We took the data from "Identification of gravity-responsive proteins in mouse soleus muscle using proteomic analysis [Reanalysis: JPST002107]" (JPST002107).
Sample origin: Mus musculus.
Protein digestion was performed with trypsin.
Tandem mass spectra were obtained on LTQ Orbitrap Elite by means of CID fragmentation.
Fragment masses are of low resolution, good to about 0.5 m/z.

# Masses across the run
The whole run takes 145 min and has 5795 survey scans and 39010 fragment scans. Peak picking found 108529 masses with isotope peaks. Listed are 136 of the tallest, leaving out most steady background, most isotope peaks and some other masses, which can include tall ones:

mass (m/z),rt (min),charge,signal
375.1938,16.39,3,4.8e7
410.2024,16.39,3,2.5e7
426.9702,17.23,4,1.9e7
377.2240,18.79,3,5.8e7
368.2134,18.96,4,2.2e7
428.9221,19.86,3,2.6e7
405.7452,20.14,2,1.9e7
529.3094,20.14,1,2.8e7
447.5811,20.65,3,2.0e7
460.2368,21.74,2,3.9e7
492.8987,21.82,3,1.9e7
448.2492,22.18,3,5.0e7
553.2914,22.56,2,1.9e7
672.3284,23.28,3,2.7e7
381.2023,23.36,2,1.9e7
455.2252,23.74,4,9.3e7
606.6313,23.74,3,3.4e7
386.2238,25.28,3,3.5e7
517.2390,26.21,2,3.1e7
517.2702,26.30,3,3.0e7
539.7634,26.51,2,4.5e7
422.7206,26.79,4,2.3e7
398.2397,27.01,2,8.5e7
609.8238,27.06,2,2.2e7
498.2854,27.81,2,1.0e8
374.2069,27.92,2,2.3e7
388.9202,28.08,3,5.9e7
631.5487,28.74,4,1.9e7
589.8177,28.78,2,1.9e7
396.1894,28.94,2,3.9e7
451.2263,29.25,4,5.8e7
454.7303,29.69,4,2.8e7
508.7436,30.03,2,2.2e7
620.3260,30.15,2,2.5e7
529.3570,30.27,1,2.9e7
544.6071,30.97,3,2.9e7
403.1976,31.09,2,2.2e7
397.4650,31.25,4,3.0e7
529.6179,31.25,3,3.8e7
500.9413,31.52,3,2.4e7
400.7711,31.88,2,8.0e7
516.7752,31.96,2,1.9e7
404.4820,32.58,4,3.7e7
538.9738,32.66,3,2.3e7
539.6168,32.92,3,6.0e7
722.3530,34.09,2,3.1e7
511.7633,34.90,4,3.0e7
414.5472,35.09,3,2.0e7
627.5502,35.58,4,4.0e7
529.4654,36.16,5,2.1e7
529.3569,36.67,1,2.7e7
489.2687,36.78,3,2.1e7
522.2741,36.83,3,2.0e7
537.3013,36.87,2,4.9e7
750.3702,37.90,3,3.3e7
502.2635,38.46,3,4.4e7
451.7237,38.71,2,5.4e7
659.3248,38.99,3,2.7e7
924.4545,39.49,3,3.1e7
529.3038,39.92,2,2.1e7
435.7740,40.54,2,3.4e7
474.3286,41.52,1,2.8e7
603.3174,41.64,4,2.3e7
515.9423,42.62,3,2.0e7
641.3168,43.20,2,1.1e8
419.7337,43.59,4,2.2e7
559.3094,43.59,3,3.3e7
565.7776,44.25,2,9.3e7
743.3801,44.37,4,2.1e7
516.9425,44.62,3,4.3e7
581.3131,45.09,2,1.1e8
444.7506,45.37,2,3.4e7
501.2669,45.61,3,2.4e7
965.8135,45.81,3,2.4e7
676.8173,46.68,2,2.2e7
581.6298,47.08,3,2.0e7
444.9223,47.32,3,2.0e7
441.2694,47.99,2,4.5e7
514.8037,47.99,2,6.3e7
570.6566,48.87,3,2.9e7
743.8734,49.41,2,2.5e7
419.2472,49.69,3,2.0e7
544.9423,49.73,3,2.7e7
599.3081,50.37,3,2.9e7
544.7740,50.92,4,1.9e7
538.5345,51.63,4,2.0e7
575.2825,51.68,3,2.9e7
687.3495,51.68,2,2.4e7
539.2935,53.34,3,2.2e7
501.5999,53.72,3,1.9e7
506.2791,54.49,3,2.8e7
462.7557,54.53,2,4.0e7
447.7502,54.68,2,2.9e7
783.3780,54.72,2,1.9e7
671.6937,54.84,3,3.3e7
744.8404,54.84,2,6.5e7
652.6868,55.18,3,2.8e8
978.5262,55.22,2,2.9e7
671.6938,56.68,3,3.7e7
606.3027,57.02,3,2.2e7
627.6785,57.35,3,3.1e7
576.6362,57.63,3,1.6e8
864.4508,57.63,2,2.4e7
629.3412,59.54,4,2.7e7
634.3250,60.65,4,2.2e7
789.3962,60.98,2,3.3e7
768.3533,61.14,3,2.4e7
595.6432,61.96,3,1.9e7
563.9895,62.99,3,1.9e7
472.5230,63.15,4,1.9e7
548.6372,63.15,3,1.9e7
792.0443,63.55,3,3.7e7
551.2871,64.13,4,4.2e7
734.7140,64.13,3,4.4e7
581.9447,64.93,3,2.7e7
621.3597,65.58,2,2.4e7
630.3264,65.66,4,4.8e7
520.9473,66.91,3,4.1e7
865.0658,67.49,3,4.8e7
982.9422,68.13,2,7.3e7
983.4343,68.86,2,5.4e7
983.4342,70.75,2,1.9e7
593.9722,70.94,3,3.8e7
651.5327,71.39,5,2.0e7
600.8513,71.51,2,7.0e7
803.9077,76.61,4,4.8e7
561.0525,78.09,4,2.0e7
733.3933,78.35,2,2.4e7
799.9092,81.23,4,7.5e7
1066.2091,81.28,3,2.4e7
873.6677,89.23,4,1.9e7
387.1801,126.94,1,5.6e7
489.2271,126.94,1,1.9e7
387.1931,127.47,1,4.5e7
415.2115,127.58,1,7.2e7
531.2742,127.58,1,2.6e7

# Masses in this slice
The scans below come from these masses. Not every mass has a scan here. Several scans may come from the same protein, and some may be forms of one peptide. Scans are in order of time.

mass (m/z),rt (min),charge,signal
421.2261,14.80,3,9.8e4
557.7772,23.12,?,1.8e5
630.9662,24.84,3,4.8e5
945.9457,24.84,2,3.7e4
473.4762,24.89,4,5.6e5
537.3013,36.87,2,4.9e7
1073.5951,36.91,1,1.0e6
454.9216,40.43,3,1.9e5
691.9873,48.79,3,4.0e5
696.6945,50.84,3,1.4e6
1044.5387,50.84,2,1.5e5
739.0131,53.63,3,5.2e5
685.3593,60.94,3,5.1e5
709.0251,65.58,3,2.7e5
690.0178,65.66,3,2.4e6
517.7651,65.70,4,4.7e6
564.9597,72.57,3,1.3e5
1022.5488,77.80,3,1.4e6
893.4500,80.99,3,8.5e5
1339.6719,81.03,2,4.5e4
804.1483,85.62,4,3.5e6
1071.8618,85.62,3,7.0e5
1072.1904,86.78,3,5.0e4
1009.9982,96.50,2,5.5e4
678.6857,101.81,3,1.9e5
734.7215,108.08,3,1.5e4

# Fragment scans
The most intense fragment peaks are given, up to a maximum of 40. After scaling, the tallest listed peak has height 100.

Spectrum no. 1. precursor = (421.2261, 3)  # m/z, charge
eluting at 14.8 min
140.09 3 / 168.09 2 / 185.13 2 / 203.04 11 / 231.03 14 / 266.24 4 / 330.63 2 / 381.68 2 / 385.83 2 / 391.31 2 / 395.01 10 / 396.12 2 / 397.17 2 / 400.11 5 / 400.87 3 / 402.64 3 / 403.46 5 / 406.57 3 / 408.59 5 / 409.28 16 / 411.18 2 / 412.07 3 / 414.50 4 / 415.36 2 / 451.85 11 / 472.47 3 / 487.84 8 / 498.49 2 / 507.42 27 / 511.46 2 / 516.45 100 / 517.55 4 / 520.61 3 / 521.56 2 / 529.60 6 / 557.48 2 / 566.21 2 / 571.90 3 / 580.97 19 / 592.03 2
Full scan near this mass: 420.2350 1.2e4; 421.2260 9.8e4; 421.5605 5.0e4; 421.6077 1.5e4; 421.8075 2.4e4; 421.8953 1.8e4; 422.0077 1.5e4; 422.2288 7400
Sequences that fit:
1. TEELEEAK[+57.0215]KK	30%
2. TEELEEAKK[+57.0215]K	25%
3. TEELEE[+57.0215]AKKK	10%
4. TEELEEAKKK[+57.0215]	5%
The fragments leave the site open.
From: Myosin-2 (Myh2, G3UW82) (or a close relative), if the peptide is right
Peak identities, assuming the first: {"516.45": "y8^2", "507.42": "y8-H2O^2", "580.97": "y9^2", "231.03": "b2", "451.85": "y7^2", "203.04": "a2", "395.01": "y6^2"}

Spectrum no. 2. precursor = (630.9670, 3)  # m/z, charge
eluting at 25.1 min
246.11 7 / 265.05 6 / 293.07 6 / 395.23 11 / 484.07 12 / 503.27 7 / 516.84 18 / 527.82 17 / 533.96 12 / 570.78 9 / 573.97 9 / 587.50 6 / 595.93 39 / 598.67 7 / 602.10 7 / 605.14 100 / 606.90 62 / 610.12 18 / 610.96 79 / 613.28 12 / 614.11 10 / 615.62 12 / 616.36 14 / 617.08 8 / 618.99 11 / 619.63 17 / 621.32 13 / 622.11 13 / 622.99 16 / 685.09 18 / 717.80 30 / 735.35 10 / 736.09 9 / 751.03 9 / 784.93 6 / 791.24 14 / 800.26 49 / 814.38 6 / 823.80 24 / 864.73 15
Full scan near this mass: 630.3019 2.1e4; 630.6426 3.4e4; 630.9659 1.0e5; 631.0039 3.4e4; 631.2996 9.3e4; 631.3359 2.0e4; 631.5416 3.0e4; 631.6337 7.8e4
Sequences that fit:
1. YEETHAELEASQKEAR	99%
From: Myosin-2 (Myh2, G3UW82)
Peak identities: {"800.26": "y14^2", "823.80": "b14^2", "685.09": "y12^2", "864.73": "y15^2", "616.36": "y11^2", "613.28": "y5-H2O", "533.96": "y14^3", "395.23": "y7^2", "735.35": "y13^2", "503.27": "y4", "246.11": "y2", "814.38": "b14-H2O^2", "293.07": "b2", "265.05": "a2", "587.50": "b10^2"}

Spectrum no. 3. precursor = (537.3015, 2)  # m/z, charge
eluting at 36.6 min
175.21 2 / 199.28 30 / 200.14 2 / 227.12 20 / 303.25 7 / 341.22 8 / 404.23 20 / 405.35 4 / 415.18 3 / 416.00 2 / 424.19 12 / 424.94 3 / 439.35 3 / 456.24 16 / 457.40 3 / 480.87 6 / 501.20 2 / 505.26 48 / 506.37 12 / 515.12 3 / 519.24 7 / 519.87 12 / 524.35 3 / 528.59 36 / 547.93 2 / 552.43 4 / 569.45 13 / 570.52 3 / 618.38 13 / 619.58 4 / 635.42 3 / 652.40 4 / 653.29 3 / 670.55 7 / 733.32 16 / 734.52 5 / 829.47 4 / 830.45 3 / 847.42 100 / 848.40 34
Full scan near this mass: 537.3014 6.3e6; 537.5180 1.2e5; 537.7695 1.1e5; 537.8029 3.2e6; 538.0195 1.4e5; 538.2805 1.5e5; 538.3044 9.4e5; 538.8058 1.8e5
Sequences that fit:
1. LINDLTTQR	99%
From: Myosin-2 (Myh2, G3UW82)
Peak identities: {"847.42": "y7", "505.26": "y4", "528.59": "prec-H2O^2", "848.40": "y7 M+1", "199.28": "a2", "227.12": "b2", "404.23": "y3", "456.24": "b4", "733.32": "y6", "618.38": "y5", "569.45": "b5", "506.37": "y4 M+1", "424.19": "y7^2", "341.22": "b3", "303.25": "y2", "480.87": "y8^2", "405.35": "y3 M+1", "619.58": "y5 M+1", "829.47": "y7-H2O", "552.43": "b5-NH3", "652.40": "b6-H2O", "457.40": "b4 M+1", "570.52": "b5 M+1", "439.35": "b4-NH3", "175.21": "y1"}

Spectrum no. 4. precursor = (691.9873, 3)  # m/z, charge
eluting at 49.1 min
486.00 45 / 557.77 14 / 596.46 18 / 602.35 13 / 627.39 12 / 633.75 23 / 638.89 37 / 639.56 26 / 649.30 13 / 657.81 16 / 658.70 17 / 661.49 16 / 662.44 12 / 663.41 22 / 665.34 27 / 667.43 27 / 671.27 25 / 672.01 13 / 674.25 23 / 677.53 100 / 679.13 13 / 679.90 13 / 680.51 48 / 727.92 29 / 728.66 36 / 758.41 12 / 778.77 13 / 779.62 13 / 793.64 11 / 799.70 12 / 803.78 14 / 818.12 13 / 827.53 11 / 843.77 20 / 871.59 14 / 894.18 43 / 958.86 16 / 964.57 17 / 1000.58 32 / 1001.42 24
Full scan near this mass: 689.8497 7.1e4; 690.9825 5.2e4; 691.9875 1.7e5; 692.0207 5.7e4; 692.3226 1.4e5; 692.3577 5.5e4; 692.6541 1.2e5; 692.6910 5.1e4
Sequences that fit:
1. SAETEKEMATMK[+57.0215]EEFQK	10%
2. SAETEK[+57.0215]EMATMKEEFQK	10%
3. SAETEKEM[+57.0215]ATMKEEFQK	5%
4. SAETEKEMATM[+57.0215]KEEFQK	5%
The fragments leave the site open.
From: Myosin-2 (Myh2, G3UW82) (or a close relative), if the peptide is right
Peak identities, assuming the first: {"680.51": "y5", "894.18": "y14^2", "639.56": "y15^3", "843.77": "y13^2", "596.46": "b11-H2O^2 or y14^3", "964.57": "b16^2", "778.77": "y12^2", "758.41": "b7-NH3"}

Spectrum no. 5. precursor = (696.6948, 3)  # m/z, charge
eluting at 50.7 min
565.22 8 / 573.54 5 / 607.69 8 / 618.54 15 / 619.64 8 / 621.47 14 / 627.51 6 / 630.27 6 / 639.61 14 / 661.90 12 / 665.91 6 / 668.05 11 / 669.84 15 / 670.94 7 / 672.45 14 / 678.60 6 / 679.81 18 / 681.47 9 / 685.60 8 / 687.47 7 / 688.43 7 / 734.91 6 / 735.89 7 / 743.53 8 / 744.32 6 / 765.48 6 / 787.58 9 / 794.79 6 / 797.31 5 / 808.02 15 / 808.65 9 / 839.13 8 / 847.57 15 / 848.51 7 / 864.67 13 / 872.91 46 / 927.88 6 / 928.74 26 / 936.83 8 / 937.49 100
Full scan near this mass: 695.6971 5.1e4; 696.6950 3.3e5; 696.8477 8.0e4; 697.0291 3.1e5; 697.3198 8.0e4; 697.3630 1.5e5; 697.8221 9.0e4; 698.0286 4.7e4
Sequences that fit:
1. SKEEEQQRLINDLTTQR	99%
From: Myosin-2 (Myh2, G3UW82)
Peak identities: {"872.91": "y14^2", "679.81": "y11^2", "808.02": "y13^2", "618.54": "y5", "847.57": "y7", "621.47": "b10^2", "743.53": "y12^2", "619.64": "y5 M+1", "848.51": "y7 M+1", "735.89": "b12^2", "678.60": "b11^2"}

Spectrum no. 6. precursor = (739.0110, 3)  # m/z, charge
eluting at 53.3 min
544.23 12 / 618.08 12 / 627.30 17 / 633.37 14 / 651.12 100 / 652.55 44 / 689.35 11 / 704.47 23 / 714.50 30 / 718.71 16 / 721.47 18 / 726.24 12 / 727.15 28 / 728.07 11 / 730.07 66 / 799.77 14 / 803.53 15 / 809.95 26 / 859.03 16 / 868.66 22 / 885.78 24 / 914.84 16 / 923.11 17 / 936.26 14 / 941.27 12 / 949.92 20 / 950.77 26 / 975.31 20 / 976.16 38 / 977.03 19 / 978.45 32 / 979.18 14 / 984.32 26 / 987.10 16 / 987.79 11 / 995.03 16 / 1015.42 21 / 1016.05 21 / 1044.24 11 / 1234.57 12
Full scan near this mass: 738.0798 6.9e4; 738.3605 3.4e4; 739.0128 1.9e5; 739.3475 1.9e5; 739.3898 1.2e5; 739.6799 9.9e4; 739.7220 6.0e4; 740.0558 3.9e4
Sequences that fit:
1. K[+57.0215]MEGDLNEMEIQLNHSNR	20%
2. [+57.0215]-KMEGDLNEMEIQLNHSNR	10%
The fragments leave the site open.
From: Myosin-2 (Myh2, G3UW82) (or a close relative), if the peptide is right
Peak identities, assuming the first: {"885.78": "y15^2", "868.66": "y7", "1015.42": "y17^2", "949.92": "y16^2", "627.30": "y5", "799.77": "y13^2", "1234.57": "b10", "618.08": "b10^2 or b5"}

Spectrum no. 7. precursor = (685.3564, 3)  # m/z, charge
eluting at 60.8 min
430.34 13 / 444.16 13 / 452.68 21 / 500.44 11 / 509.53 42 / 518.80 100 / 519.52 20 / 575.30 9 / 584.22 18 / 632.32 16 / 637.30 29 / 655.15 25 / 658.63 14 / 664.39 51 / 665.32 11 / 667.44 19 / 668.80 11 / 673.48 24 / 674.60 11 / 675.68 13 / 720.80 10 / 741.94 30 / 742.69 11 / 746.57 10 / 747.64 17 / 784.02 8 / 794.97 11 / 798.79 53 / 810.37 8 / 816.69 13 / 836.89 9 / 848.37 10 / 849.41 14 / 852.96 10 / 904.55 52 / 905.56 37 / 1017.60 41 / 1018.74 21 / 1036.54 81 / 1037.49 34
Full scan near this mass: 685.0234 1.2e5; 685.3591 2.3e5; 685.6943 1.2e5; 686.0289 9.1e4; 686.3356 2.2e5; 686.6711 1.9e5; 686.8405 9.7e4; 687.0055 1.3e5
Sequences that fit:
1. YK[+58.0055]VLNASAIPEGQYIDSK	35%
From: Myosin-2 (Myh2, G3UW82), if the peptide is right
Peak identities: {"518.80": "y9^2", "1036.54": "y9", "1037.49": "y9 M+1", "852.96": "y16^2", "575.30": "y10^2", "810.37": "y7"}

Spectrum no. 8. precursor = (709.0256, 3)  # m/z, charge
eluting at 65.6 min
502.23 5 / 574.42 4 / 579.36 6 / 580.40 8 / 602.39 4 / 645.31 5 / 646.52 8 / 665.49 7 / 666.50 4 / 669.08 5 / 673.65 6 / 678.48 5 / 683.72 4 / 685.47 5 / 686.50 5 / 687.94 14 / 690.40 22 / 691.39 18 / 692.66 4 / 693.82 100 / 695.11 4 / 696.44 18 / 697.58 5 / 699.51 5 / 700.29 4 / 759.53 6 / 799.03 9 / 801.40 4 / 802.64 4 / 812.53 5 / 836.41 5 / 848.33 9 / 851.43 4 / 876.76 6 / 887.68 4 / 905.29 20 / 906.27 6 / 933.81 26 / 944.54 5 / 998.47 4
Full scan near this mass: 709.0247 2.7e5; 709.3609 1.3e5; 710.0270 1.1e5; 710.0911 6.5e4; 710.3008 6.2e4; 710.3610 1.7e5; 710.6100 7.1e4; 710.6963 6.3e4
Sequences that fit: not identified

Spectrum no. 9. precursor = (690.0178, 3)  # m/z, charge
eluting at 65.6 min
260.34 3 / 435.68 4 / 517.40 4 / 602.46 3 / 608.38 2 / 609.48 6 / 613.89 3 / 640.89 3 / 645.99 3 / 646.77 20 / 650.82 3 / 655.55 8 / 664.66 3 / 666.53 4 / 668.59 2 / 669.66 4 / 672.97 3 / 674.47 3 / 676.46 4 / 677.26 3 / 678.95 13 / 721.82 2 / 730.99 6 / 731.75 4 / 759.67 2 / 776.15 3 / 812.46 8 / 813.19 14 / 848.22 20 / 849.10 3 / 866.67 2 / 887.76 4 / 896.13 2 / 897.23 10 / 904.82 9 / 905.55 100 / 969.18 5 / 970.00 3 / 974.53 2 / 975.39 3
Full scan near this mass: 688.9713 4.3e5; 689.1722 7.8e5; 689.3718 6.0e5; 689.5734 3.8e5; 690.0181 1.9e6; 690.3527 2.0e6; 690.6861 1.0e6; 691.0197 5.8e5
Sequences that fit:
1. MKNAYEESLDQLETLKR	99%
From: Myosin-2 (Myh2, G3UW82)
Peak identities: {"848.22": "y14^2", "904.82": "y15^2", "812.46": "y13^2", "655.55": "b11^2", "730.99": "y12^2", "969.18": "y16^2", "666.53": "y11^2", "887.76": "y7", "517.40": "y4", "260.34": "b2", "759.67": "y6", "866.67": "b7", "608.38": "b5"}

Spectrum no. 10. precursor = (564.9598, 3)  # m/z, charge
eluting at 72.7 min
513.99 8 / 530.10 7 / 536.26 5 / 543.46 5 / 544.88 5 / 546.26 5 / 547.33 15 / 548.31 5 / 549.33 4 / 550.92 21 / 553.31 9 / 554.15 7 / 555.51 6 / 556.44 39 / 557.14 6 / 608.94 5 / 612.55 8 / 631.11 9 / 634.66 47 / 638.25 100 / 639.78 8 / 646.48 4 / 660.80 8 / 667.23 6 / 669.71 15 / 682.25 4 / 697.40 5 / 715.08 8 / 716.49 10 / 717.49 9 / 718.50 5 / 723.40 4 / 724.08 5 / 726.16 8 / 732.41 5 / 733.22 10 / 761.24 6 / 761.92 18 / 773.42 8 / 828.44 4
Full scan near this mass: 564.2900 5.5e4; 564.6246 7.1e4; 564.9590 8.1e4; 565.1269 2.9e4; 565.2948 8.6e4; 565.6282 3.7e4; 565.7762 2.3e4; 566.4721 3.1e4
Sequences that fit:
1. K[+43.0058]AITDAAMMAEELKK	35%
2. [+43.0058]-KAITDAAMMAEELKK	5%
The fragments leave the site open.
From: Myosin-2 (Myh2, G3UW82) (or a close relative), if the peptide is right
Peak identities, assuming the first: {"669.71": "y12^2", "726.16": "y13^2", "646.48": "y5"}

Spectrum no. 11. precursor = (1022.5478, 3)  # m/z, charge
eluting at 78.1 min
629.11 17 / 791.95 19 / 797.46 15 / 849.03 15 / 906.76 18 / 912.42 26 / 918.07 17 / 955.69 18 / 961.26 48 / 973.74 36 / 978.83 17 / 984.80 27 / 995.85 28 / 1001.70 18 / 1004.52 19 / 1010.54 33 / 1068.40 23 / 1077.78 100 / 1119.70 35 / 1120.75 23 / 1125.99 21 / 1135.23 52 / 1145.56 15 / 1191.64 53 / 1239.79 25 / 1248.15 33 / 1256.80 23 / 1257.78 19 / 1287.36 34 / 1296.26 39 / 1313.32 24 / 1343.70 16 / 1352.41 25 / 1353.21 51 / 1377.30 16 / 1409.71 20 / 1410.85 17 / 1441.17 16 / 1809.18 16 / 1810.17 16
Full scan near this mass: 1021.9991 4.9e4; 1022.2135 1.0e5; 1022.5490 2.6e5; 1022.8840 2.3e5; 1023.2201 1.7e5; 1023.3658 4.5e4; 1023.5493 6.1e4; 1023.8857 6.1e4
Sequences that fit:
1. IAEQELLDASERVQLLHTQN[+0.9840]TSLINTK	40%
2. IAEQELLDASERVQ[+0.9840]LLHTQNTSLINTK	25%
3. IAEQELLDASERVQLLHTQ[+0.9840]NTSLINTK	15%
The fragments leave the site open.
From: Myosin-2 (Myh2, G3UW82) (or a close relative), if the peptide is right
Peak identities, assuming the first: {"1077.78": "y19^2", "1191.64": "y21^2", "1135.23": "y20^2", "1353.21": "b24^2", "961.26": "y25^3", "1296.26": "b23^2", "973.74": "b17^2", "1287.36": "b23-H2O^2", "1248.15": "y22^2", "912.42": "b8", "1409.71": "b25^2", "791.95": "b14^2", "1001.70": "y9-H2O", "1809.18": "b16", "1441.17": "y25^2", "1810.17": "b16 M+1", "797.46": "b7", "1145.56": "b20^2"}

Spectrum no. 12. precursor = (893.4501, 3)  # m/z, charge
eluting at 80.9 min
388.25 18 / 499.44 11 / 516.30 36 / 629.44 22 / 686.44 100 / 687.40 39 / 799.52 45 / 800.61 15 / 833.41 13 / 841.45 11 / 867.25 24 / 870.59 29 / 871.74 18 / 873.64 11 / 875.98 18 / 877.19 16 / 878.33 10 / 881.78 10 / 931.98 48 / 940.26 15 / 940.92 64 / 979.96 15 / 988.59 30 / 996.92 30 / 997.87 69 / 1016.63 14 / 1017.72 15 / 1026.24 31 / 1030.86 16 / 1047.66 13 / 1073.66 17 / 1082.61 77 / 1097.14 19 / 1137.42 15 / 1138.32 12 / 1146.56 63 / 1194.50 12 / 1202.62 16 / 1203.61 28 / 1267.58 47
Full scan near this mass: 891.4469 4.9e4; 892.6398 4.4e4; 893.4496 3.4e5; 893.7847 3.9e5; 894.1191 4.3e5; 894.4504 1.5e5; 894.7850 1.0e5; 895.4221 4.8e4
Sequences that fit:
1. EFEMSNLQSKIEDEQAIGIQLQK	90%
From: Myosin-2 (Myh2, G3UW82)
Peak identities: {"686.44": "y6", "940.92": "b16^2", "799.52": "y7", "687.40": "y6 M+1", "516.30": "y4", "996.92": "b17^2", "870.59": "y8", "629.44": "y5", "871.74": "y8 M+1", "388.25": "y3", "1202.62": "b21^2", "800.61": "y7 M+1", "1016.63": "b18-H2O^2", "833.41": "b7-H2O", "1194.50": "b10"}

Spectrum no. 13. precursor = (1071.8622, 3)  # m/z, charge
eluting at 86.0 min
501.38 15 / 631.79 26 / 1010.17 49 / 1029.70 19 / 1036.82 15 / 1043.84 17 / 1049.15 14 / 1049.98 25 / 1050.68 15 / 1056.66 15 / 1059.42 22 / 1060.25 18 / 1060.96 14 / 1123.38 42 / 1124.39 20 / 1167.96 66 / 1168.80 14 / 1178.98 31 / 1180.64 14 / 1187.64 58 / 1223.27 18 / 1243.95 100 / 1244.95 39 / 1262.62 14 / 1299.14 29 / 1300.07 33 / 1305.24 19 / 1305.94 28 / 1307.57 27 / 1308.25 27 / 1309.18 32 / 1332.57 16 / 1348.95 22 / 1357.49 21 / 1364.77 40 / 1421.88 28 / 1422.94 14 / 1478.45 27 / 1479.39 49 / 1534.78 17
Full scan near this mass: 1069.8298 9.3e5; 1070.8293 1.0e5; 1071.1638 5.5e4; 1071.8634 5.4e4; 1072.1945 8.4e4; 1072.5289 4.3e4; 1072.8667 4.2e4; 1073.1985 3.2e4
Sequences that fit:
1. EKNDLQLQVQAEAEGLADAEERC[+57.0215]DQLIK	90%
From: Myosin-2 (Myh2, G3UW82)
Peak identities: {"1243.95": "y22^2", "1123.38": "y20^2", "1300.07": "b23^2", "1421.88": "y25^2", "1307.57": "y23^2", "1357.49": "b24^2", "501.38": "y4", "1050.68": "b9-H2O"}

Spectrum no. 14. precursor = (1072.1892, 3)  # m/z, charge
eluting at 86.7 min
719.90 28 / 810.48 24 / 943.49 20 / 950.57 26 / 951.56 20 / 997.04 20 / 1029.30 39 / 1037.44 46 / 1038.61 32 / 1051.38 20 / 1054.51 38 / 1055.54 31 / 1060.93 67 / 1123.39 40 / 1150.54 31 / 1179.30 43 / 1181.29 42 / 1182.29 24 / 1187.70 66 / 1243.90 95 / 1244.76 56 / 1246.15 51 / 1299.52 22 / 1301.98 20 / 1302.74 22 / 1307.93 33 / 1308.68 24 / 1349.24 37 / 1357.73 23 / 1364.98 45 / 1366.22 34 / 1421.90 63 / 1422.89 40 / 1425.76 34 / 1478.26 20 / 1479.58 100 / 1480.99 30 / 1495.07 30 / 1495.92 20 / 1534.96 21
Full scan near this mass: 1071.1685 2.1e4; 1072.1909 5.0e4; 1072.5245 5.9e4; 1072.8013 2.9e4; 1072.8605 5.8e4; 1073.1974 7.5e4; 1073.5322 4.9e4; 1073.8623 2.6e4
Sequences that fit:
1. EKNDLQLQVQ[+0.9840]AEAEGLADAEERC[+57.0215]DQLIK	40%
2. EKNDLQLQ[+0.9840]VQAEAEGLADAEERC[+57.0215]DQLIK	15%
3. EKNDLQLQVQAEAEGLADAEERC[+57.0215]DQ[+0.9840]LIK	15%
The fragments leave the site open.
From: Myosin-2 (Myh2, G3UW82), if the peptide is right
Peak identities, assuming the first: {"1479.58": "y26^2", "1243.90": "y22^2", "1187.70": "y21^2", "1421.90": "b25^2", "1364.98": "y24^2", "1123.39": "y20^2", "1029.30": "y27^3", "1307.93": "y23^2", "1357.73": "b24^2", "1534.96": "b27^2", "1478.26": "b26^2"}

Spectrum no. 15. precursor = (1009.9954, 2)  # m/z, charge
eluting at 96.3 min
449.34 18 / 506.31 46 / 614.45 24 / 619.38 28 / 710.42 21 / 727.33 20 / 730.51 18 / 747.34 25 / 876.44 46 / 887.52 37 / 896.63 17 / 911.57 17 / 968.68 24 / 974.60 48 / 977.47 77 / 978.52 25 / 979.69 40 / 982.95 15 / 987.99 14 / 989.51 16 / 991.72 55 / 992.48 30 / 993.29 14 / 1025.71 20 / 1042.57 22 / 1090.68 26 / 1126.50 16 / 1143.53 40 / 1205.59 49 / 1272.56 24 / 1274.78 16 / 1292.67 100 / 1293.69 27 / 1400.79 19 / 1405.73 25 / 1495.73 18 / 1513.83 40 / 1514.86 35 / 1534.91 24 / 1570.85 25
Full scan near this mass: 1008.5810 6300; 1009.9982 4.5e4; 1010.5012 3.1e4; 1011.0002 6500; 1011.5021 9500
Sequences that fit: unidentified

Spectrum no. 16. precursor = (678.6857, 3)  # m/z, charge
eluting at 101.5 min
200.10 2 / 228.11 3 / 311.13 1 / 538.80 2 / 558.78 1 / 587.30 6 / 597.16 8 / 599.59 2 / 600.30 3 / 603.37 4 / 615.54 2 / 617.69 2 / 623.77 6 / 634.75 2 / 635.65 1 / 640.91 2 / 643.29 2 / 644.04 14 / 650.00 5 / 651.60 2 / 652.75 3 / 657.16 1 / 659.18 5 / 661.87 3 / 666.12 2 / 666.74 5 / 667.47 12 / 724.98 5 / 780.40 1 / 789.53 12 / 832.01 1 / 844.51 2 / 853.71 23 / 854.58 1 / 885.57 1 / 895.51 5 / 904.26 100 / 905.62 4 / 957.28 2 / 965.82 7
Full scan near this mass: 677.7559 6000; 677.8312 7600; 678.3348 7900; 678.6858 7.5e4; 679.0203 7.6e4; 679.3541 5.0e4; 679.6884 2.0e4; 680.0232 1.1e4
Sequences that fit:
1. NLTEEMAGLDETIAK[+57.0215]LTK	30%
From: Myosin-2 (Myh2, G3UW82) (or a close relative), if the peptide is right
Peak identities: {"904.26": "y16^2", "853.71": "y15^2", "644.04": "b12-H2O^2", "587.30": "b5", "623.77": "y11^2", "659.18": "y12^2", "650.00": "y12-H2O^2", "603.37": "y16^3", "228.11": "b2", "640.91": "y17^3"}

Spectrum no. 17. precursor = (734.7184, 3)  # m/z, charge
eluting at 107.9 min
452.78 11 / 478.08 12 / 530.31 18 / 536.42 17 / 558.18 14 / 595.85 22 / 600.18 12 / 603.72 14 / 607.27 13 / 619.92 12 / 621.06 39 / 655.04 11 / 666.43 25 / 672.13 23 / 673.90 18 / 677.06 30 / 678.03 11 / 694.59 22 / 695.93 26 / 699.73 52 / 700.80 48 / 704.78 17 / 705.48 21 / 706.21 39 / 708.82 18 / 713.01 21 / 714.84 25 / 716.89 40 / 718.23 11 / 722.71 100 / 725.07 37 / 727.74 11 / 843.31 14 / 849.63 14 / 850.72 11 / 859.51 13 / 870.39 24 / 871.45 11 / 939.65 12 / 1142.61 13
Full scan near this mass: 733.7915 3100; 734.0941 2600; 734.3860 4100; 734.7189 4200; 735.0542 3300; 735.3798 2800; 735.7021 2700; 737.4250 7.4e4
Sequences that fit:
1. GTLEDQIISANPLLEAFGNAK selected as M+1	60%
From: Myosin-2 (Myh2, G3UW82) (or a close relative), if the peptide is right
Peak identities: {"722.71": "y14^2", "677.06": "b13^2", "666.43": "y13^2", "870.39": "b8", "530.31": "y10^2", "536.42": "y5", "849.63": "y8", "607.27": "y6", "1142.61": "b11", "871.45": "b8 M+1"}

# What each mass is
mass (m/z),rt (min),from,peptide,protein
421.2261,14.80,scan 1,TEELEEAK[+57.0215]KK (only a guess),"Myh2 (or a close relative), if the peptide is right"
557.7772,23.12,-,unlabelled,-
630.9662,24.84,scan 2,YEETHAELEASQKEAR,Myh2
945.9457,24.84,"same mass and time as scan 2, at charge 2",YEETHAELEASQKEAR,Myh2
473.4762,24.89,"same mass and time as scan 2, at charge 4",YEETHAELEASQKEAR,Myh2
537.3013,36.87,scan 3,LINDLTTQR,Myh2
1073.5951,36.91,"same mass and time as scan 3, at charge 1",LINDLTTQR,Myh2
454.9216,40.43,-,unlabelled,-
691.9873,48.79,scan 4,SAETEKEMATMK[+57.0215]EEFQK (only a guess),"Myh2 (or a close relative), if the peptide is right"
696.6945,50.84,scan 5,SKEEEQQRLINDLTTQR,Myh2
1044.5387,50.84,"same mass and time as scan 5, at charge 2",SKEEEQQRLINDLTTQR,Myh2
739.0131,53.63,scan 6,K[+57.0215]MEGDLNEMEIQLNHSNR (only a guess),"Myh2 (or a close relative), if the peptide is right"
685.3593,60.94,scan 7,YK[+58.0055]VLNASAIPEGQYIDSK (only a guess),"Myh2, if the peptide is right"
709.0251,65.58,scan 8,unlabelled,-
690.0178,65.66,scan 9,MKNAYEESLDQLETLKR,Myh2
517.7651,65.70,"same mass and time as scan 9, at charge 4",MKNAYEESLDQLETLKR,Myh2
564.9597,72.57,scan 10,K[+43.0058]AITDAAMMAEELKK (only a guess),"Myh2 (or a close relative), if the peptide is right"
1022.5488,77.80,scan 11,IAEQELLDASERVQLLHTQN[+0.9840]TSLINTK (only a guess),"Myh2 (or a close relative), if the peptide is right"
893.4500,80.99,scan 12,EFEMSNLQSKIEDEQAIGIQLQK,Myh2
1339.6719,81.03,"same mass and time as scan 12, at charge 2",EFEMSNLQSKIEDEQAIGIQLQK,Myh2
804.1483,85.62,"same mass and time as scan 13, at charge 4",EKNDLQLQVQAEAEGLADAEERC[+57.0215]DQLIK,Myh2
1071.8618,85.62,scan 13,EKNDLQLQVQAEAEGLADAEERC[+57.0215]DQLIK,Myh2
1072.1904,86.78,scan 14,EKNDLQLQVQ[+0.9840]AEAEGLADAEERC[+57.0215]DQLIK (only a guess),"Myh2, if the peptide is right"
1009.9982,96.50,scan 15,unlabelled,-
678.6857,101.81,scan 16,NLTEEMAGLDETIAK[+57.0215]LTK (only a guess),"Myh2 (or a close relative), if the peptide is right"
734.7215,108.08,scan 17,GTLEDQIISANPLLEAFGNAK selected as M+1 (uncertain),"Myh2 (or a close relative), if the peptide is right"

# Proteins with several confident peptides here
- Scans 2, 3, 5, 9, 12 and 13: 6 peptides of Myosin-2 (Myh2, G3UW82). These scans cover residues 890-917, 1091-1113, 1268-1284, 1467-1482 and 1491-1507 of its 1942 residues. Scans 1, 4, 6, 7, 10, 11, 14, 16 and 17 may belong here too.